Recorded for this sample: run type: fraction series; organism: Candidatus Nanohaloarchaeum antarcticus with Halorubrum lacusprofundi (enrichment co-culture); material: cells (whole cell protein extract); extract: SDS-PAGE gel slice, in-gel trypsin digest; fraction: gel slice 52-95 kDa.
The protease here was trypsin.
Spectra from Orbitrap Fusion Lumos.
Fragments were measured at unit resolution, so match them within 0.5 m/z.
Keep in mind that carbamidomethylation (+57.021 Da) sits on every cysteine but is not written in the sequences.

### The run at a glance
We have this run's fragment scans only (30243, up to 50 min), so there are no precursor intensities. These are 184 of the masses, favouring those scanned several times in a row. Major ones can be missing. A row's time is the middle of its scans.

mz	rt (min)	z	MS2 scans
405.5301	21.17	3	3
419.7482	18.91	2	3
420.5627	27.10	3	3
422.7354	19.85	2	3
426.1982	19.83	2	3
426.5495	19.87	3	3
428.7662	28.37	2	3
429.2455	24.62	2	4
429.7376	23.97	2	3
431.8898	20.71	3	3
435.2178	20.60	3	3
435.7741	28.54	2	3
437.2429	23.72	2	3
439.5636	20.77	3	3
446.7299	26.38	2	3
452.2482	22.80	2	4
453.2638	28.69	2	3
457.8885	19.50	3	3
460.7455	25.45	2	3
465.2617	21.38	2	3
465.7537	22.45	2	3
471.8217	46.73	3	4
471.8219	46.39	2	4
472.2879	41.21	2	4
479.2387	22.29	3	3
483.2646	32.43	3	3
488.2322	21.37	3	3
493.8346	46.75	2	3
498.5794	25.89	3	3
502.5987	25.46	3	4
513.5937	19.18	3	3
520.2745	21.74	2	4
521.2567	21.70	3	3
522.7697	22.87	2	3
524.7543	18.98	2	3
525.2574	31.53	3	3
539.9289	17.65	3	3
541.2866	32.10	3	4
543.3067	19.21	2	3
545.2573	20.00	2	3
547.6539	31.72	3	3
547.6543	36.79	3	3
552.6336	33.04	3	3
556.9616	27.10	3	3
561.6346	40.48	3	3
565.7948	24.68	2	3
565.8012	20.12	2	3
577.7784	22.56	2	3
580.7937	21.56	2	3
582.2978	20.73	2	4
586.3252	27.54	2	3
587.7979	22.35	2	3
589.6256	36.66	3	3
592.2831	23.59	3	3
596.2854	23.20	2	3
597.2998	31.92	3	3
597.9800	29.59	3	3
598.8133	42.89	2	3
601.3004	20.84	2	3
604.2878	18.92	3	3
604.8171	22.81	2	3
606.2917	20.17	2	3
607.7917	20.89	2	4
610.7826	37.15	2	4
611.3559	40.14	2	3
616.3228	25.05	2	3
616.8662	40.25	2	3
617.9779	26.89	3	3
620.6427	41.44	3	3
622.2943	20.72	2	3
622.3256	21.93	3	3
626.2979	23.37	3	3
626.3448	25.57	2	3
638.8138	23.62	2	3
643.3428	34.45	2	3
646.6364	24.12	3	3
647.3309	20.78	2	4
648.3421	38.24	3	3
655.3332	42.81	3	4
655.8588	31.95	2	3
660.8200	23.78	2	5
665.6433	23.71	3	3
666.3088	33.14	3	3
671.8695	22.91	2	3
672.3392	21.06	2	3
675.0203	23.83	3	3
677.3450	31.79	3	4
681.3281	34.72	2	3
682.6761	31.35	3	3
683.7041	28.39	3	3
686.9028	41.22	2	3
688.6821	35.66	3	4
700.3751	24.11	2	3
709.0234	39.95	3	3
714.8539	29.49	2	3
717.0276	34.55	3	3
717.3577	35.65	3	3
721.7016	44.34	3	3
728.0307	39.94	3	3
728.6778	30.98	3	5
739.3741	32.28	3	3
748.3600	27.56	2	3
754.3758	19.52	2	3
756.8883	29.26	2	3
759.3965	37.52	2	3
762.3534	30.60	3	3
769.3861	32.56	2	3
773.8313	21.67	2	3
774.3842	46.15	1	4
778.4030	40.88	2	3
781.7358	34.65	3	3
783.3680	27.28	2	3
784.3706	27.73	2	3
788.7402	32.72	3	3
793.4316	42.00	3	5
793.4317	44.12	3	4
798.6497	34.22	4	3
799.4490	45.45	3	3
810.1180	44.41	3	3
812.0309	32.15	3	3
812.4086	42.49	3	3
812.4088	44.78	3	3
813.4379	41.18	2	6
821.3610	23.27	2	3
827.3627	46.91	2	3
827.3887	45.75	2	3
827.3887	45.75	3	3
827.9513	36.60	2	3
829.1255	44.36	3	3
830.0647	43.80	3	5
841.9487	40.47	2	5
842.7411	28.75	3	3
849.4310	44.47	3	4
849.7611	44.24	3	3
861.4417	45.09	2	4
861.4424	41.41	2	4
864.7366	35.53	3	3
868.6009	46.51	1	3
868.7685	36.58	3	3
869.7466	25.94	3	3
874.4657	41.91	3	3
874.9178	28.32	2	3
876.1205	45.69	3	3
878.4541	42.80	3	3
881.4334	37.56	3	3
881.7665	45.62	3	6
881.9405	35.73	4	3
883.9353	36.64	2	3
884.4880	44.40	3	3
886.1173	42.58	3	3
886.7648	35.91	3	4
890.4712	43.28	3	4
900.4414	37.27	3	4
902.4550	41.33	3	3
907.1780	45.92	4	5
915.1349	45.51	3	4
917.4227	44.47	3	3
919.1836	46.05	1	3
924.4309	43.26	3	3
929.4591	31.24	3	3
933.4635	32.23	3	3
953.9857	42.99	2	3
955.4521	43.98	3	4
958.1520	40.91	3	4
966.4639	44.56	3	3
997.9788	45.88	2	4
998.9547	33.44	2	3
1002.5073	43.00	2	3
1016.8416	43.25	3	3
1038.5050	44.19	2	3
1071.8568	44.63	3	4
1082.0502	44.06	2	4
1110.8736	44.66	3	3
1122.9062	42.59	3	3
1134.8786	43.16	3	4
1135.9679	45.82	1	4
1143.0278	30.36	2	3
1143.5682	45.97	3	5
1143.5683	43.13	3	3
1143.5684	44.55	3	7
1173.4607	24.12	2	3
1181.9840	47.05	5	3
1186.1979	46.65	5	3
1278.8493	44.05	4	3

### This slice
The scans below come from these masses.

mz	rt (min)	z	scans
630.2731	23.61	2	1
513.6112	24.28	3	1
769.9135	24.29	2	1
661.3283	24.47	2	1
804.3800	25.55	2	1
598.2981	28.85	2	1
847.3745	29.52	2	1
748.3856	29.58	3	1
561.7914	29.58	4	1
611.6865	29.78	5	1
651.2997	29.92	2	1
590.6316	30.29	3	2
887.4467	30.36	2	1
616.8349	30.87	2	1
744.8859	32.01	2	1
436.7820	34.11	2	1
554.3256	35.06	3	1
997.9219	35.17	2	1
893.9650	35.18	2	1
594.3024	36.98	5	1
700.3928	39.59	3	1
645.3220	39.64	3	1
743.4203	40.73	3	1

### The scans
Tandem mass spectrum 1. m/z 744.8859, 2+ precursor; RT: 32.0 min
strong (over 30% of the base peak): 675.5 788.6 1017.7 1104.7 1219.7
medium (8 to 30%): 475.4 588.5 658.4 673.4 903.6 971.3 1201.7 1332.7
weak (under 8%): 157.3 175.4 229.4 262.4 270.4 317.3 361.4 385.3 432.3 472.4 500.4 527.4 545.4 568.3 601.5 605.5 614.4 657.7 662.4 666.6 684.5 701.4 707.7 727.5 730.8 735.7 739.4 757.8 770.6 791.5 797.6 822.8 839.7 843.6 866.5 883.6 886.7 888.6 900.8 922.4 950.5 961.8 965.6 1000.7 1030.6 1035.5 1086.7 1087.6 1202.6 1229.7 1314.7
Ion assignments:
  1219.7 y11
  1104.7 y10
  675.5 y6
  788.6 y7
  1017.7 y9
  903.6 y8
  1332.7 y12
  1201.7 y11-H2O
  588.5 y5
  475.4 y4
  673.4 a7
  658.4 y6-NH3
  262.4 y2
  1000.7 y9-NH3
  1086.7 y10-H2O
  568.3 b6-H2O
  361.4 y3
  770.6 y7-H2O
  385.3 b4
  270.4 b3
  701.4 b7
  883.6 b9-H2O
  175.4 y1
  797.6 b8-NH3
  472.4 b5
Sequence: GVIDSNDLSLNVSR [99%]

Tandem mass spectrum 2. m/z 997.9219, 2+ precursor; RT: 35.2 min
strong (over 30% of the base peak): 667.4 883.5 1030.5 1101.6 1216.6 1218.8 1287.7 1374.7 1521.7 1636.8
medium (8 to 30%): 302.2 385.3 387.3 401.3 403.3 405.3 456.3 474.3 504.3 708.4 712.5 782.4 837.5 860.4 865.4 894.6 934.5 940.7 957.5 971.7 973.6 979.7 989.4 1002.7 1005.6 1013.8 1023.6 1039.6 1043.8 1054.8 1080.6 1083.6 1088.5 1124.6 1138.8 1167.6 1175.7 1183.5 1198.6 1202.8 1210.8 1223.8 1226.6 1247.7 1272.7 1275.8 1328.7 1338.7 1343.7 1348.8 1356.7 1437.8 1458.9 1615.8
Ion assignments:
  1374.7 y12
  1216.6 y10
  1287.7 y11
  1101.6 y9
  883.5 y7 or y15^2+
  1030.5 y8
  1521.7 y13
  667.4 y5
  1636.8 y14
  504.3 y4
  782.4 y6
  387.3 y3-H2O
  456.3 b5-H2O
  474.3 b5
  1083.6 y9-H2O
  405.3 y3
  1328.7 b13
  1356.7 y12-H2O
  865.4 y7-H2O
  708.4 b7
  894.6 b9
Sequence: ATGEDFSADAFTDYVEEK [90%]

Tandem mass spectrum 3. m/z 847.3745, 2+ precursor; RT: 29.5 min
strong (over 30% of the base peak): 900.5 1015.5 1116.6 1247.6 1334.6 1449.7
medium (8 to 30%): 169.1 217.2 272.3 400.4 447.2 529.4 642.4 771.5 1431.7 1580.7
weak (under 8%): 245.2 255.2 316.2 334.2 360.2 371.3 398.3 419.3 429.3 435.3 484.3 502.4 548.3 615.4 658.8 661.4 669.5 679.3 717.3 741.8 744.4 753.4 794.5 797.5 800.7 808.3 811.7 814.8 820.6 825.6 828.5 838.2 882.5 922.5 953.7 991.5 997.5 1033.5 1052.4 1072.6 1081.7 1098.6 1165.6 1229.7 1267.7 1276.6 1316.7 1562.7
Ion assignments:
  1116.6 y9
  1449.7 y12
  1015.5 y8
  1334.6 y11
  1247.6 y10
  900.5 y7
  771.5 y6
  217.2 a2
  642.4 y5
  1580.7 y13
  1431.7 y12-H2O
  400.4 y3
  529.4 y4
  272.3 y2
  447.2 b4
  360.2 b3
  1098.6 y9-H2O
  245.2 b2
  1316.7 y11-H2O
  882.5 y7-H2O
  429.3 b4-H2O
  997.5 y8-H2O
  1229.7 y10-H2O
  753.4 y6-H2O
  1052.4 b9
  661.4 b6-H2O
  255.2 y2-NH3
  419.3 a4
  679.3 b6
  1165.6 b10
  1562.7 y13-H2O
  1276.6 b11-H2O
Sequence: IMDSMTDEELEQPR [99%]

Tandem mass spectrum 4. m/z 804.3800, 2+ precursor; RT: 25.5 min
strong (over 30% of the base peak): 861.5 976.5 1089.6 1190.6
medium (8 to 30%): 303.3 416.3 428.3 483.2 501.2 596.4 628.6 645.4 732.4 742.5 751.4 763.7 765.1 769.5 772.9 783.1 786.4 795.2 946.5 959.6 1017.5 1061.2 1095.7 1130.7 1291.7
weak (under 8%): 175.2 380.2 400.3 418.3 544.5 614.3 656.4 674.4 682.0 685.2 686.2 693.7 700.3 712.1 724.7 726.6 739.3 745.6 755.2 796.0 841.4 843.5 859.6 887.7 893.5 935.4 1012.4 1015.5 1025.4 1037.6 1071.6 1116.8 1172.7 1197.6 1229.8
Ion assignments:
  976.5 y8
  1089.6 y9
  1190.6 y10
  861.5 y7
  732.4 y6
  795.2 precursor-H2O^2+
  1291.7 y11
  645.4 y5
  946.5 b9-NH3
  501.2 b5-H2O
  303.3 y2
  416.3 y3
  614.3 b6-H2O
  418.3 b4
  544.5 y4
  400.3 b4-H2O
  843.5 y7-H2O
  1172.7 y10-H2O
  1071.6 y9-H2O
  935.4 a9
Sequence: DSNTTLDESTQIQR [99%]

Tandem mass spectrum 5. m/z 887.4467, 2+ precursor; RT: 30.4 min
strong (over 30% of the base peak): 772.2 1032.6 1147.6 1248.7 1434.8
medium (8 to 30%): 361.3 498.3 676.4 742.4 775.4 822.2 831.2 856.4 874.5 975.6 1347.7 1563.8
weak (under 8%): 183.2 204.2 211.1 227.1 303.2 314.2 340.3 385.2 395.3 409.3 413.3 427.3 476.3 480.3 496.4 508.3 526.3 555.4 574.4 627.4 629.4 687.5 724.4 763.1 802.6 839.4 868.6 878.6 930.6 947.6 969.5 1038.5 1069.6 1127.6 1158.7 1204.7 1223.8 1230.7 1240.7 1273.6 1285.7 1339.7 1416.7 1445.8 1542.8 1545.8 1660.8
Ion assignments:
  1248.7 y12
  1032.6 y10
  1434.8 y14
  1147.6 y11
  1563.8 y15
  1347.7 y13
  831.2 y16^2+
  361.3 y3
  775.4 y7
  874.5 y8
  676.4 y6
  975.6 y9
  822.2 y16-H2O^2+
  498.3 a5
  742.4 b7
  856.4 y8-H2O
  878.6 precursor-H2O^2+
  1230.7 y12-H2O
  508.3 b5-H2O
  409.3 b4-H2O
  427.3 b4
  574.4 y11^2+
  340.3 b3
  1416.7 y14-H2O
  1545.8 y15-H2O
  476.3 y4
  526.3 b5
  211.1 b2
  183.2 a2
  1660.8 y16
  627.4 b6
  724.4 b7-H2O
Sequence: LPESVTDGTVVTVDGER [99%]

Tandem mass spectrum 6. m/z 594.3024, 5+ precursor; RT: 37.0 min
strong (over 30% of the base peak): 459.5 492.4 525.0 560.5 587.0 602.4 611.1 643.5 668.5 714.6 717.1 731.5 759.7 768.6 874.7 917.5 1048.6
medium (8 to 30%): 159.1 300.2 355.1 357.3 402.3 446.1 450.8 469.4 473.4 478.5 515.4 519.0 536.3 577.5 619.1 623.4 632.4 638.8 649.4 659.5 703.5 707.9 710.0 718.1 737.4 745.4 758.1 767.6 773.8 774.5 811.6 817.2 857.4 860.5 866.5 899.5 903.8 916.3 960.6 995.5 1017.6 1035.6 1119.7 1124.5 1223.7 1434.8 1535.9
Ion assignments:
  917.5 y7
  768.6 b13^2+
  717.1 y12^2+
  731.5 y6
  668.5 b11^2+ or y11^2+
  525.0 y8^2+
  759.7 b13-H2O^2+
  602.4 y5
  459.5 y7^2+
  587.0 b10^2+
  874.7 b15^2+
  560.5 y9^2+
  1048.6 y8
  611.1 y10^2+
  767.6 y13^2+
  811.6 y21^3+
  536.3 b4
  478.5 y12^3+
  473.4 y4
  1124.5 y19^2+
  707.9 y12-H2O^2+
  817.2 y14^2+ or b14^2+
  159.1 imm(W)
  1119.7 y9
  1434.8 b12
  1035.6 b9
  857.4 y22^3+
  300.2 b2
  899.5 y7-H2O
  1017.6 y17^2+ or b9-H2O
  960.6 b17^2+
  1535.9 b13
  649.4 b5
  773.8 y20^3+
  402.3 y3
Sequence: LWVHIADVTHYVTPDTAMWEEAVKR [99%]

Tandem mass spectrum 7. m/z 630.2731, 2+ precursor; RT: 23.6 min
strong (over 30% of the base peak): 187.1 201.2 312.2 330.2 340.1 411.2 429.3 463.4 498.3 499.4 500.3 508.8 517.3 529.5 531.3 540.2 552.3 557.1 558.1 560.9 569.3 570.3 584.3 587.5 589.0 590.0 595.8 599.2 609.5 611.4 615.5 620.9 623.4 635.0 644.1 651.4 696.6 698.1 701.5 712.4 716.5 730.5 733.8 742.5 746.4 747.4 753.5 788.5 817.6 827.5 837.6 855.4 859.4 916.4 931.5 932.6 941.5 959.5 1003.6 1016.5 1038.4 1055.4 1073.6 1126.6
Ion assignments:
  1073.6 b11
  429.3 b4
  201.2 a2
  330.2 a3
  730.5 b7
  187.1 y2
  959.5 b9
  1016.5 b10
Sequence: EVEAEATNDGGAP [75%]

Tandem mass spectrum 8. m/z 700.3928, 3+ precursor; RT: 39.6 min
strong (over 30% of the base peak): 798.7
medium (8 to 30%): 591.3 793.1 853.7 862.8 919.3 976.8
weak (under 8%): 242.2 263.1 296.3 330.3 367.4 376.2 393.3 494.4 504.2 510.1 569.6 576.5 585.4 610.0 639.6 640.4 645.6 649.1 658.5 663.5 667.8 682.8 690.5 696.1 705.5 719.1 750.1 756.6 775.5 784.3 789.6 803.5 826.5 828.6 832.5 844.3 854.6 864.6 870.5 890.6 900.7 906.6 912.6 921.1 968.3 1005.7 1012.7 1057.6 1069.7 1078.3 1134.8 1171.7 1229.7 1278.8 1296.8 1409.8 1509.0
Ion assignments:
  798.7 y14^2+
  862.8 y15^2+
  591.3 y5
  919.3 y16^2+
  976.8 y17^2+
  853.7 y15-H2O^2+
  690.5 y6
  1229.7 y11
  263.1 b2
  1409.8 b12
  1296.8 b11
  890.6 y8
  1509.0 b13
  649.1 b11^2+
  504.2 b4
  376.2 b3
  1278.8 b11-H2O
  705.5 b12^2+
  494.4 y4
  870.5 b7
  750.1 y13^2+
Sequence: FDIQPLRPIESLVPYGVR [99%]

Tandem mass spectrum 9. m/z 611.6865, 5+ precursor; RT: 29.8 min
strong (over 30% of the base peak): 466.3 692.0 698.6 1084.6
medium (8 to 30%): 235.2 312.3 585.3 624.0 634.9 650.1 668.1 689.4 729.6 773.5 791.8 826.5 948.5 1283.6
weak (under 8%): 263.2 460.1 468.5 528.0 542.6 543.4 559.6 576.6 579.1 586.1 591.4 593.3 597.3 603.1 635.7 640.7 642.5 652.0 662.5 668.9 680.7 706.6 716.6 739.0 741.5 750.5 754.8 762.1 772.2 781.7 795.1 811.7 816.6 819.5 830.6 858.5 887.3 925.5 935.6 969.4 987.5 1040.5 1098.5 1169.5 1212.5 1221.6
Ion assignments:
  698.6 y12^2+
  312.3 y2
  585.3 y10^2+ or b11-H2O^2+
  650.1 y11^2+
  235.2 a2
  773.5 b14^2+
  716.6 b13^2+
  263.2 b2
Sequence: VYAGGSARDM[Oxidation]YDENLPEDTVSAIRDHR with an M+1 precursor [90%]

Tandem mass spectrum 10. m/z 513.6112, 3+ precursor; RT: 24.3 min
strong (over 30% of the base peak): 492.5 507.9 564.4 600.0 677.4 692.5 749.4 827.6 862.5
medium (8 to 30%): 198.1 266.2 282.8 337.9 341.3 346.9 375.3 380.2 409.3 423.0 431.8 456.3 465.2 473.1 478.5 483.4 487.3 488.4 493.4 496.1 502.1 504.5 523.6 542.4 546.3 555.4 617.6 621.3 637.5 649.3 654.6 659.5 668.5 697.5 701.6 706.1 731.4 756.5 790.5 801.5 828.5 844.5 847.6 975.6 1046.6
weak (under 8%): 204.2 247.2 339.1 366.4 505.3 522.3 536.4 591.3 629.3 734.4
Ion assignments:
  749.4 y7
  677.4 b6
  564.4 b5
  862.5 y8
  507.9 precursor-H2O^3+
  692.5 y6
  600.0 b11^2+
  542.4 b10^2+
  555.4 y5
  847.6 b8
  341.3 y3
  637.5 y12^2+
  375.3 y7^2+
  975.6 y9
  431.8 y8^2+
  346.9 y6^2+
  1046.6 y10
  701.6 y13^2+
  790.5 b7
  456.3 y4
  659.5 b6-H2O or b12-H2O^2+
  488.4 y9^2+
  266.2 b2
  380.2 b3
  282.8 b5^2+
  668.5 b12^2+
  546.3 b5-H2O
  536.4 a5
  247.2 b4^2+
  204.2 y2
  366.4 y7-H2O^2+
Sequence: HQNLAIIGHVDHGK [99%]

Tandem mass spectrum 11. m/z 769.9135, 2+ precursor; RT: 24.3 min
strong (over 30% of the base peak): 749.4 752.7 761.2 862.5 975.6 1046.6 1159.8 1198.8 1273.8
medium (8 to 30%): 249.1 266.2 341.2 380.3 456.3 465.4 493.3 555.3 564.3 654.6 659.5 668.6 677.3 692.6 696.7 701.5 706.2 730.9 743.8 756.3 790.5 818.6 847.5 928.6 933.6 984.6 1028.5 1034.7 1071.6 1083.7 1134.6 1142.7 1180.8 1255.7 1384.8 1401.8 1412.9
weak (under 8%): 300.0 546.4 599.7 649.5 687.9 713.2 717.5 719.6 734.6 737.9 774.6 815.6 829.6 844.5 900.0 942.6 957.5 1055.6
The same neutral mass as scan 10, at another charge and at about the same time. Recurring here: scan 10's y3, y4, y5, y7, y8, y9, y10 and y13^2+.
Ion assignments:
  1273.8 y12
  761.2 precursor-H2O^2+
  1046.6 y10
  862.5 y8
  975.6 y9
  749.4 y7
  1198.8 b11
  1159.8 y11
  677.3 b6
  266.2 b2
  564.3 b5
  341.2 y3
  668.6 b12^2+
  493.3 b4
  1142.7 y11-NH3
  790.5 b7
  701.5 y13^2+
  1255.7 y12-H2O
  1401.8 y13
  456.3 y4
  1384.8 y13-NH3
  249.1 b2-NH3
  984.6 b9
  1083.7 b10
  555.3 y5
  1180.8 b11-H2O
  847.5 b8
  380.3 b3
  465.4 a4
  659.5 b6-H2O
  649.5 a6
  957.5 y9-H2O
  829.6 b8-H2O
  1055.6 a10
  844.5 y8-H2O
  546.4 b5-H2O
  687.9 b13-H2O^2+
Sequence: HQNLAIIGHVDHGK [99%]

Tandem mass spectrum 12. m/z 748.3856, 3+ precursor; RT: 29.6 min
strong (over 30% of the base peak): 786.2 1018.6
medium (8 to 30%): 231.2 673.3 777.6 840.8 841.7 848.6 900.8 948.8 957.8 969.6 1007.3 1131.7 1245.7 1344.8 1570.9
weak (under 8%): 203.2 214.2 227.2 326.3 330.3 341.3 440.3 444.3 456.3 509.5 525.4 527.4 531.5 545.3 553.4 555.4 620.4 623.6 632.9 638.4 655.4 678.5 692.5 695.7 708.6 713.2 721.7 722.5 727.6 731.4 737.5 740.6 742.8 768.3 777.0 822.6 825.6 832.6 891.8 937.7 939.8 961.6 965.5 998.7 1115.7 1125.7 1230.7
Ion assignments:
  786.2 y15^2+
  1018.6 y10
  1570.9 y15
  841.7 y16-NH3^2+
  1245.7 y12
  231.2 b2
  957.8 y18^2+
  848.6 y8
  900.8 y17^2+
  1007.3 y19^2+
  673.3 y13^2+ or b6
  1131.7 y11
  948.8 y18-H2O^2+
  1344.8 y13
  961.6 y9
  655.4 b6-H2O
  203.2 a2
  341.3 y3
  692.5 y6
  737.5 y14^2+
  545.3 b5
  330.3 b3
  527.4 b5-H2O
  456.3 y4
  623.6 y12^2+
  444.3 b4
  555.4 y5
  731.4 y7-H2O
Sequence: TEVNTQPEVNIGLVGHVDHGK [99%]

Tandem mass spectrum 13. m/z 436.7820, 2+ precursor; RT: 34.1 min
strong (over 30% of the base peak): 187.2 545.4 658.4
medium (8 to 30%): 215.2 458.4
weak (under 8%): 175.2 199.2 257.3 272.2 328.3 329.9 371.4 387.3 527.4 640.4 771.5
Ion assignments:
  658.4 y6
  545.4 y5
  187.2 a2
  215.2 b2
  458.4 y4
  771.5 y7
  640.4 y6-H2O
  387.3 y3
  175.2 y1
  527.4 y5-H2O
  328.3 b3
Sequence: TLISALVR [99%]

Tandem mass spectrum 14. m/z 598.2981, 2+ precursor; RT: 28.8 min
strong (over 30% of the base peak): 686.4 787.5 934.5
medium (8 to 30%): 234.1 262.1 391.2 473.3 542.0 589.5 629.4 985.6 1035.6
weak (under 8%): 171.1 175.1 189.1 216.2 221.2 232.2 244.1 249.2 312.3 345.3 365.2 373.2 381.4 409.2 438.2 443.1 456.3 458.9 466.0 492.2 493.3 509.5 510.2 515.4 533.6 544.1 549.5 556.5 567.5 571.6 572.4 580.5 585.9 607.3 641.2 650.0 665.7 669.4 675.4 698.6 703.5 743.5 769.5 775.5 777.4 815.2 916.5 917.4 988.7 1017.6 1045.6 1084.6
Ion assignments:
  934.5 y9
  787.5 y8
  686.4 y7
  629.4 y6
  262.1 b2
  234.1 a2
  1035.6 y10
  589.5 precursor-H2O^2+
  391.2 b3-H2O
  473.3 y4
  244.1 b2-H2O
  916.5 y9-H2O
  409.2 b3
  572.4 y5
  510.2 b4
  492.2 b4-H2O
  345.3 y3
  232.2 y2
  458.9 y9-H2O^2+
  1017.6 y10-H2O
  769.5 y8-H2O
  917.4 y9-H2O iso1
  175.1 y1
Sequence: CTFTGGVQIGR [99%]

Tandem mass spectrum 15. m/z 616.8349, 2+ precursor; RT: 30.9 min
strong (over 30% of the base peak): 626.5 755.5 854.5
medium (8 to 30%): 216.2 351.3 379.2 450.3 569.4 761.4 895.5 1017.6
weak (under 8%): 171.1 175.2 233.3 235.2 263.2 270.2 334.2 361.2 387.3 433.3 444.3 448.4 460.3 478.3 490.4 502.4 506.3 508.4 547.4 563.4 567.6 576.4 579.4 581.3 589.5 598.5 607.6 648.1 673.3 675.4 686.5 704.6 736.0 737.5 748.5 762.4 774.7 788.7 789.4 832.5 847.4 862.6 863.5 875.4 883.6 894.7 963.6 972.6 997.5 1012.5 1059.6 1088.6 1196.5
Ion assignments:
  755.5 y7
  854.5 y8
  626.5 y6
  1017.6 y9
  569.4 y5
  379.2 b4
  761.4 b8
  351.3 a4
  216.2 b3
  450.3 a5
  478.3 b5
  737.5 y7-H2O
  762.4 b8 iso1
  175.2 y1
  579.4 a6
  460.3 b5-H2O
  270.2 y2-H2O
  361.2 b4-H2O
  1088.6 y10
  832.5 b9
Sequence: SGAYVEGPALIR [99%]

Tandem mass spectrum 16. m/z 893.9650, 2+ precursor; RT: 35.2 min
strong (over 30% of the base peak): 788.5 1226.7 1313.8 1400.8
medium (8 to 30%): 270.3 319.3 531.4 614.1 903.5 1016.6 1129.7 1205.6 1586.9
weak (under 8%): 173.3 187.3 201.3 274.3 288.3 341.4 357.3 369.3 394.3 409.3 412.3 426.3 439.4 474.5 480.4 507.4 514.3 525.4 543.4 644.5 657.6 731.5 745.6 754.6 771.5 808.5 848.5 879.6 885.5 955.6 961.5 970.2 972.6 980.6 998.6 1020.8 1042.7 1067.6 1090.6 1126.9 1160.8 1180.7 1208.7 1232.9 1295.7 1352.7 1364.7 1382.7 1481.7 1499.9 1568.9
Ion assignments:
  1226.7 y12
  1400.8 y14
  788.5 y8
  1313.8 y13
  903.5 y9
  1016.6 y10
  531.4 y5
  1586.9 y16
  319.3 y3
  1129.7 y11
  270.3 b3-H2O
  614.1 y12^2+
  369.3 b4-H2O
  1208.7 y12-H2O
  288.3 b3
  1499.9 y15
  201.3 b2
  173.3 a2
  1382.7 y14-H2O
  644.5 y6
  731.5 y7
  1295.7 y13-H2O
  998.6 y10-H2O
  474.5 b5
  514.3 y5-NH3
  657.6 y13^2+
  543.4 b6-H2O
  771.5 b8
  1568.9 y16-H2O
Sequence: SISVSSPLLDGSLPDGSR [99%]

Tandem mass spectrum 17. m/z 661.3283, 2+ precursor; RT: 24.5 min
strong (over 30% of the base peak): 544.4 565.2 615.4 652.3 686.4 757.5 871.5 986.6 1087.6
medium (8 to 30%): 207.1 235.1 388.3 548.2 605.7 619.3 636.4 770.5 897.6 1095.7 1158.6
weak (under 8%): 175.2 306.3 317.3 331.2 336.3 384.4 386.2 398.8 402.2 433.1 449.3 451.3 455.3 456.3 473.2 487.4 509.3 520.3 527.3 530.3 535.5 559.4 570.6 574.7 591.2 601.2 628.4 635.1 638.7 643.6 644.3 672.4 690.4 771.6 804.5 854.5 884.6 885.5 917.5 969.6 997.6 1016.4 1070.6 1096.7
Ion assignments:
  686.4 y8
  615.4 y7
  544.4 y6
  1087.6 y12
  757.5 y9
  871.5 y10
  986.6 y11
  565.2 b5
  652.3 precursor-H2O^2+
  235.1 b2
  548.2 b5-NH3
  1158.6 y13
  388.3 y4
  207.1 a2
  619.3 b6-NH3
  636.4 b6
  1070.6 y12-NH3
  690.4 b7-NH3
  527.3 y6-NH3
  451.3 b4
  487.4 y5
  854.5 y10-NH3
  433.1 b4-H2O
  917.5 b10-NH3
  336.3 b3
  969.6 y11-NH3
  175.2 y1
  317.3 y3
Sequence: YATDNAAAGVAAAR [99%]

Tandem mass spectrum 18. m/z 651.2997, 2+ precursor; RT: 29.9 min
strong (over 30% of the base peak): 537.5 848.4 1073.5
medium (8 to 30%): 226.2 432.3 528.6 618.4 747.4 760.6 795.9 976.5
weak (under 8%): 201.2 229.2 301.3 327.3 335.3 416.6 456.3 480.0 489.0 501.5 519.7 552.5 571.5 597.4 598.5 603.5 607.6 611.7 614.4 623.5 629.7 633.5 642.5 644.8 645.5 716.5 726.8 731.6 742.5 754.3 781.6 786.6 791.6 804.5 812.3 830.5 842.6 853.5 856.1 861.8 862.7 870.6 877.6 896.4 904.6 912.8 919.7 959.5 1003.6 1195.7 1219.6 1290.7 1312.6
Ion assignments:
  537.5 y8^2+
  848.4 y6
  1073.5 y8
  528.6 y8-H2O^2+
  618.4 y4
  976.5 y7
  432.3 y3
  747.4 y5
  201.2 a2
  642.5 precursor-H2O^2+
  959.5 y7-NH3
  335.3 y2
  229.2 b2
  870.6 b7
Sequence: DIPQTEWPCR [95%]

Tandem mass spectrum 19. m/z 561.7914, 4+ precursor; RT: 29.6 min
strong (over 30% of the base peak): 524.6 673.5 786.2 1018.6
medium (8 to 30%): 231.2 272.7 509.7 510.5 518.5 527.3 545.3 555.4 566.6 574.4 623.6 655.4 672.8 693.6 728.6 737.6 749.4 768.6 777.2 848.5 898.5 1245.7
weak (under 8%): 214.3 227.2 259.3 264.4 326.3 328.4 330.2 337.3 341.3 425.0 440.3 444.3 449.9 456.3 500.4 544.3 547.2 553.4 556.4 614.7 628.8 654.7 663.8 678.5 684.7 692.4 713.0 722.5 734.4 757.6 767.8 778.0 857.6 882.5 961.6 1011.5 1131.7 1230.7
Ion assignments:
  786.2 y15^2+
  524.6 y15^3+
  1018.6 y10
  749.4 y7
  623.6 y12^2+
  509.7 y10^2+
  672.8 y13^2+
  848.5 y8
  545.3 b5
  728.6 y14-H2O^2+
  655.4 b6-H2O
  737.6 y14^2+
  555.4 y5
  1245.7 y12
  566.6 y11^2+
  527.3 b5-H2O
  231.2 b2
  1131.7 y11
  341.3 y3
  444.3 b4
  425.0 y8^2+
  1011.5 b19-H2O^2+
  961.6 y9
  692.4 y6
  330.2 b3
  456.3 y4
  882.5 b8-NH3
Sequence: TEVNTQPEVNIGLVGHVDHGK with an M+1 precursor [99%]

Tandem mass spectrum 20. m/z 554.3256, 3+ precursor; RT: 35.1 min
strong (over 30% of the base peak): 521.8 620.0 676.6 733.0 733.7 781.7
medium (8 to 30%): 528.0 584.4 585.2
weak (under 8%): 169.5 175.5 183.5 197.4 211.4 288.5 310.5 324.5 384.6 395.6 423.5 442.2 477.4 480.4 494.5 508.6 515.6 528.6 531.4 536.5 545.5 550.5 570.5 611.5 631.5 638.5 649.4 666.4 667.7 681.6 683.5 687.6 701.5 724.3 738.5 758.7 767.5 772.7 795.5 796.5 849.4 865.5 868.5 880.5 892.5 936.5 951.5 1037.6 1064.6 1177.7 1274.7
Ion assignments:
  676.6 y12^2+
  521.8 y14^3+
  620.0 y11^2+
  781.7 y14^2+
  733.0 y13^2+
  584.4 y10^2+
  528.0 y9^2+
  288.5 y2
  611.5 y5
  395.6 a4
  197.4 b2
  767.5 y6
  169.5 a2
  310.5 b3
  477.4 y8^2+
  423.5 b4
Sequence: VPLLALTADRPPELR [90%]

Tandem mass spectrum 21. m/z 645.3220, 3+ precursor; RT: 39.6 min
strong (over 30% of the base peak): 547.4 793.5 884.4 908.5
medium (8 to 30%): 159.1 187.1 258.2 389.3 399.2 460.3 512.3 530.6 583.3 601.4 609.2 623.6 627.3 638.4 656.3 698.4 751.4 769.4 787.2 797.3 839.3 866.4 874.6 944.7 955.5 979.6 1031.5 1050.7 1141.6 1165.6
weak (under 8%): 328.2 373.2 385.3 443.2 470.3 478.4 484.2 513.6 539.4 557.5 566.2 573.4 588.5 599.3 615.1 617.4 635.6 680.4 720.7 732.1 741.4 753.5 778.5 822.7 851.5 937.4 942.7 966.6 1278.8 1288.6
Ion assignments:
  547.4 y5
  908.5 y8
  793.5 y7
  884.4 b9
  1165.6 y11
  1141.6 b12
  979.6 y9
  955.5 b10
  769.4 b8
  460.3 y4
  187.1 b2
  159.1 a2
  656.3 b7
  1050.7 y10
  258.2 b3
  751.4 b8-H2O
  638.4 b7-H2O
  866.4 b9-H2O
  389.3 y3
  583.3 y11^2+
  839.3 y16^2+
  874.6 y17^2+
  1288.6 b13
  937.4 b10-H2O
  1278.8 y12
  470.3 b5
  741.4 a8
  478.4 b10^2+
Sequence: SVAPDDAIDAADFVSATLR [99%]

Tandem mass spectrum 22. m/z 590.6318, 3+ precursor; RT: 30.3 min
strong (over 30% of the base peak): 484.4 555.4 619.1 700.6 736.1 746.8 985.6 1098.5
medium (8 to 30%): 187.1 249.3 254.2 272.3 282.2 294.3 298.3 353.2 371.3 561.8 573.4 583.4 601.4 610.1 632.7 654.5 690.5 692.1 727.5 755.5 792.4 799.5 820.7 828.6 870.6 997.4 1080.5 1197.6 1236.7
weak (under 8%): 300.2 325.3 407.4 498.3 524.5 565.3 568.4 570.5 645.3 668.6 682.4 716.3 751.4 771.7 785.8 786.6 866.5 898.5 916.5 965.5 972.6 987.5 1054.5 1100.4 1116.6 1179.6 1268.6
Ion assignments:
  736.1 y14^2+
  700.6 y13^2+ or b14^2+
  555.4 y5
  619.1 y12^2+
  985.6 y9
  1098.5 b11-H2O
  484.4 y4
  561.8 y10^2+
  371.3 y3
  870.6 y8
  654.5 y6
  272.3 y2
  282.2 b3-H2O
  353.2 b4-H2O or y3-H2O
  755.5 y7
  254.2 y2-H2O
  997.4 b10-H2O
  792.4 y15^2+
  610.1 y12-H2O^2+
  573.4 b6-H2O
  1197.6 b12-H2O
  187.1 b2
  1236.7 y12
  1116.6 b11
  300.2 b3
  1179.6 y11
  1268.6 b13-H2O
Sequence: EGIAYGGHDDTVALVPR [99%]

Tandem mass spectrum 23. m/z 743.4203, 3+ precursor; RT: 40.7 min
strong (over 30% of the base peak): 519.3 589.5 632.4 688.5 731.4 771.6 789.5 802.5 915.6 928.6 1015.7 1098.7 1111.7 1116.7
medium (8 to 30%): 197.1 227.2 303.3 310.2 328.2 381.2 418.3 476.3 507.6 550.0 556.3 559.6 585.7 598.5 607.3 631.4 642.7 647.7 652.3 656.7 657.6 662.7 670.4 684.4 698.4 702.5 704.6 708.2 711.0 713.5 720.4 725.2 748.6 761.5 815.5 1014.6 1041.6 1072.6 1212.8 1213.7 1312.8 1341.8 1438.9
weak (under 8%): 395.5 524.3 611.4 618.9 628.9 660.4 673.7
Ion assignments:
  1111.7 y11
  789.5 b8
  802.5 y8
  1116.7 b11
  915.6 y9
  731.4 y7
  688.5 b7
  632.4 y6
  1098.7 b11-H2O
  1015.7 b10
  771.6 b8-H2O
  519.3 y5
  589.5 b6
  1212.8 y12
  607.3 b12^2+ or y12^2+
  1438.9 y14
  1312.8 b13
  711.0 y14-H2O^2+
  550.0 b11-H2O^2+
  303.3 y3
  556.3 y11^2+
  1014.6 y10
  713.5 b14^2+ or y7-H2O
  761.5 a8 or y15-H2O^2+
  476.3 b5
  704.6 b14-H2O^2+
  418.3 y4
  670.4 b7-H2O
  662.7 y13-H2O^2+
  1341.8 y13
  395.5 b8^2+
  660.4 a7
Sequence: HGPLALVTPETPVLAVLTDGAR with an M+1 precursor [99%]

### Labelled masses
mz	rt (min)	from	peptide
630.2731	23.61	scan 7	EVEAEATNDGGAP (uncertain)
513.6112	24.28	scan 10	HQNLAIIGHVDHGK
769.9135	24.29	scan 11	HQNLAIIGHVDHGK
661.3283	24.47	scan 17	YATDNAAAGVAAAR
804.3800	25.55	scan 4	DSNTTLDESTQIQR
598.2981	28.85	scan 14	CTFTGGVQIGR
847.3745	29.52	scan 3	IMDSMTDEELEQPR
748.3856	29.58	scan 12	TEVNTQPEVNIGLVGHVDHGK
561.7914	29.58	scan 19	TEVNTQPEVNIGLVGHVDHGK with an M+1 precursor
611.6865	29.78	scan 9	VYAGGSARDM[Oxidation]YDENLPEDTVSAIRDHR with an M+1 precursor
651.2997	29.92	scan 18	DIPQTEWPCR
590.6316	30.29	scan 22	EGIAYGGHDDTVALVPR
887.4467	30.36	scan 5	LPESVTDGTVVTVDGER
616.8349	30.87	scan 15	SGAYVEGPALIR
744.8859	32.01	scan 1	GVIDSNDLSLNVSR
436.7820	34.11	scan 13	TLISALVR
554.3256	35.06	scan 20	VPLLALTADRPPELR
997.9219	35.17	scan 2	ATGEDFSADAFTDYVEEK
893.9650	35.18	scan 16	SISVSSPLLDGSLPDGSR
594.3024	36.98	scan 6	LWVHIADVTHYVTPDTAMWEEAVKR
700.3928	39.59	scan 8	FDIQPLRPIESLVPYGVR
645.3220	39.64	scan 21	SVAPDDAIDAADFVSATLR
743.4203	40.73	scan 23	HGPLALVTPETPVLAVLTDGAR with an M+1 precursor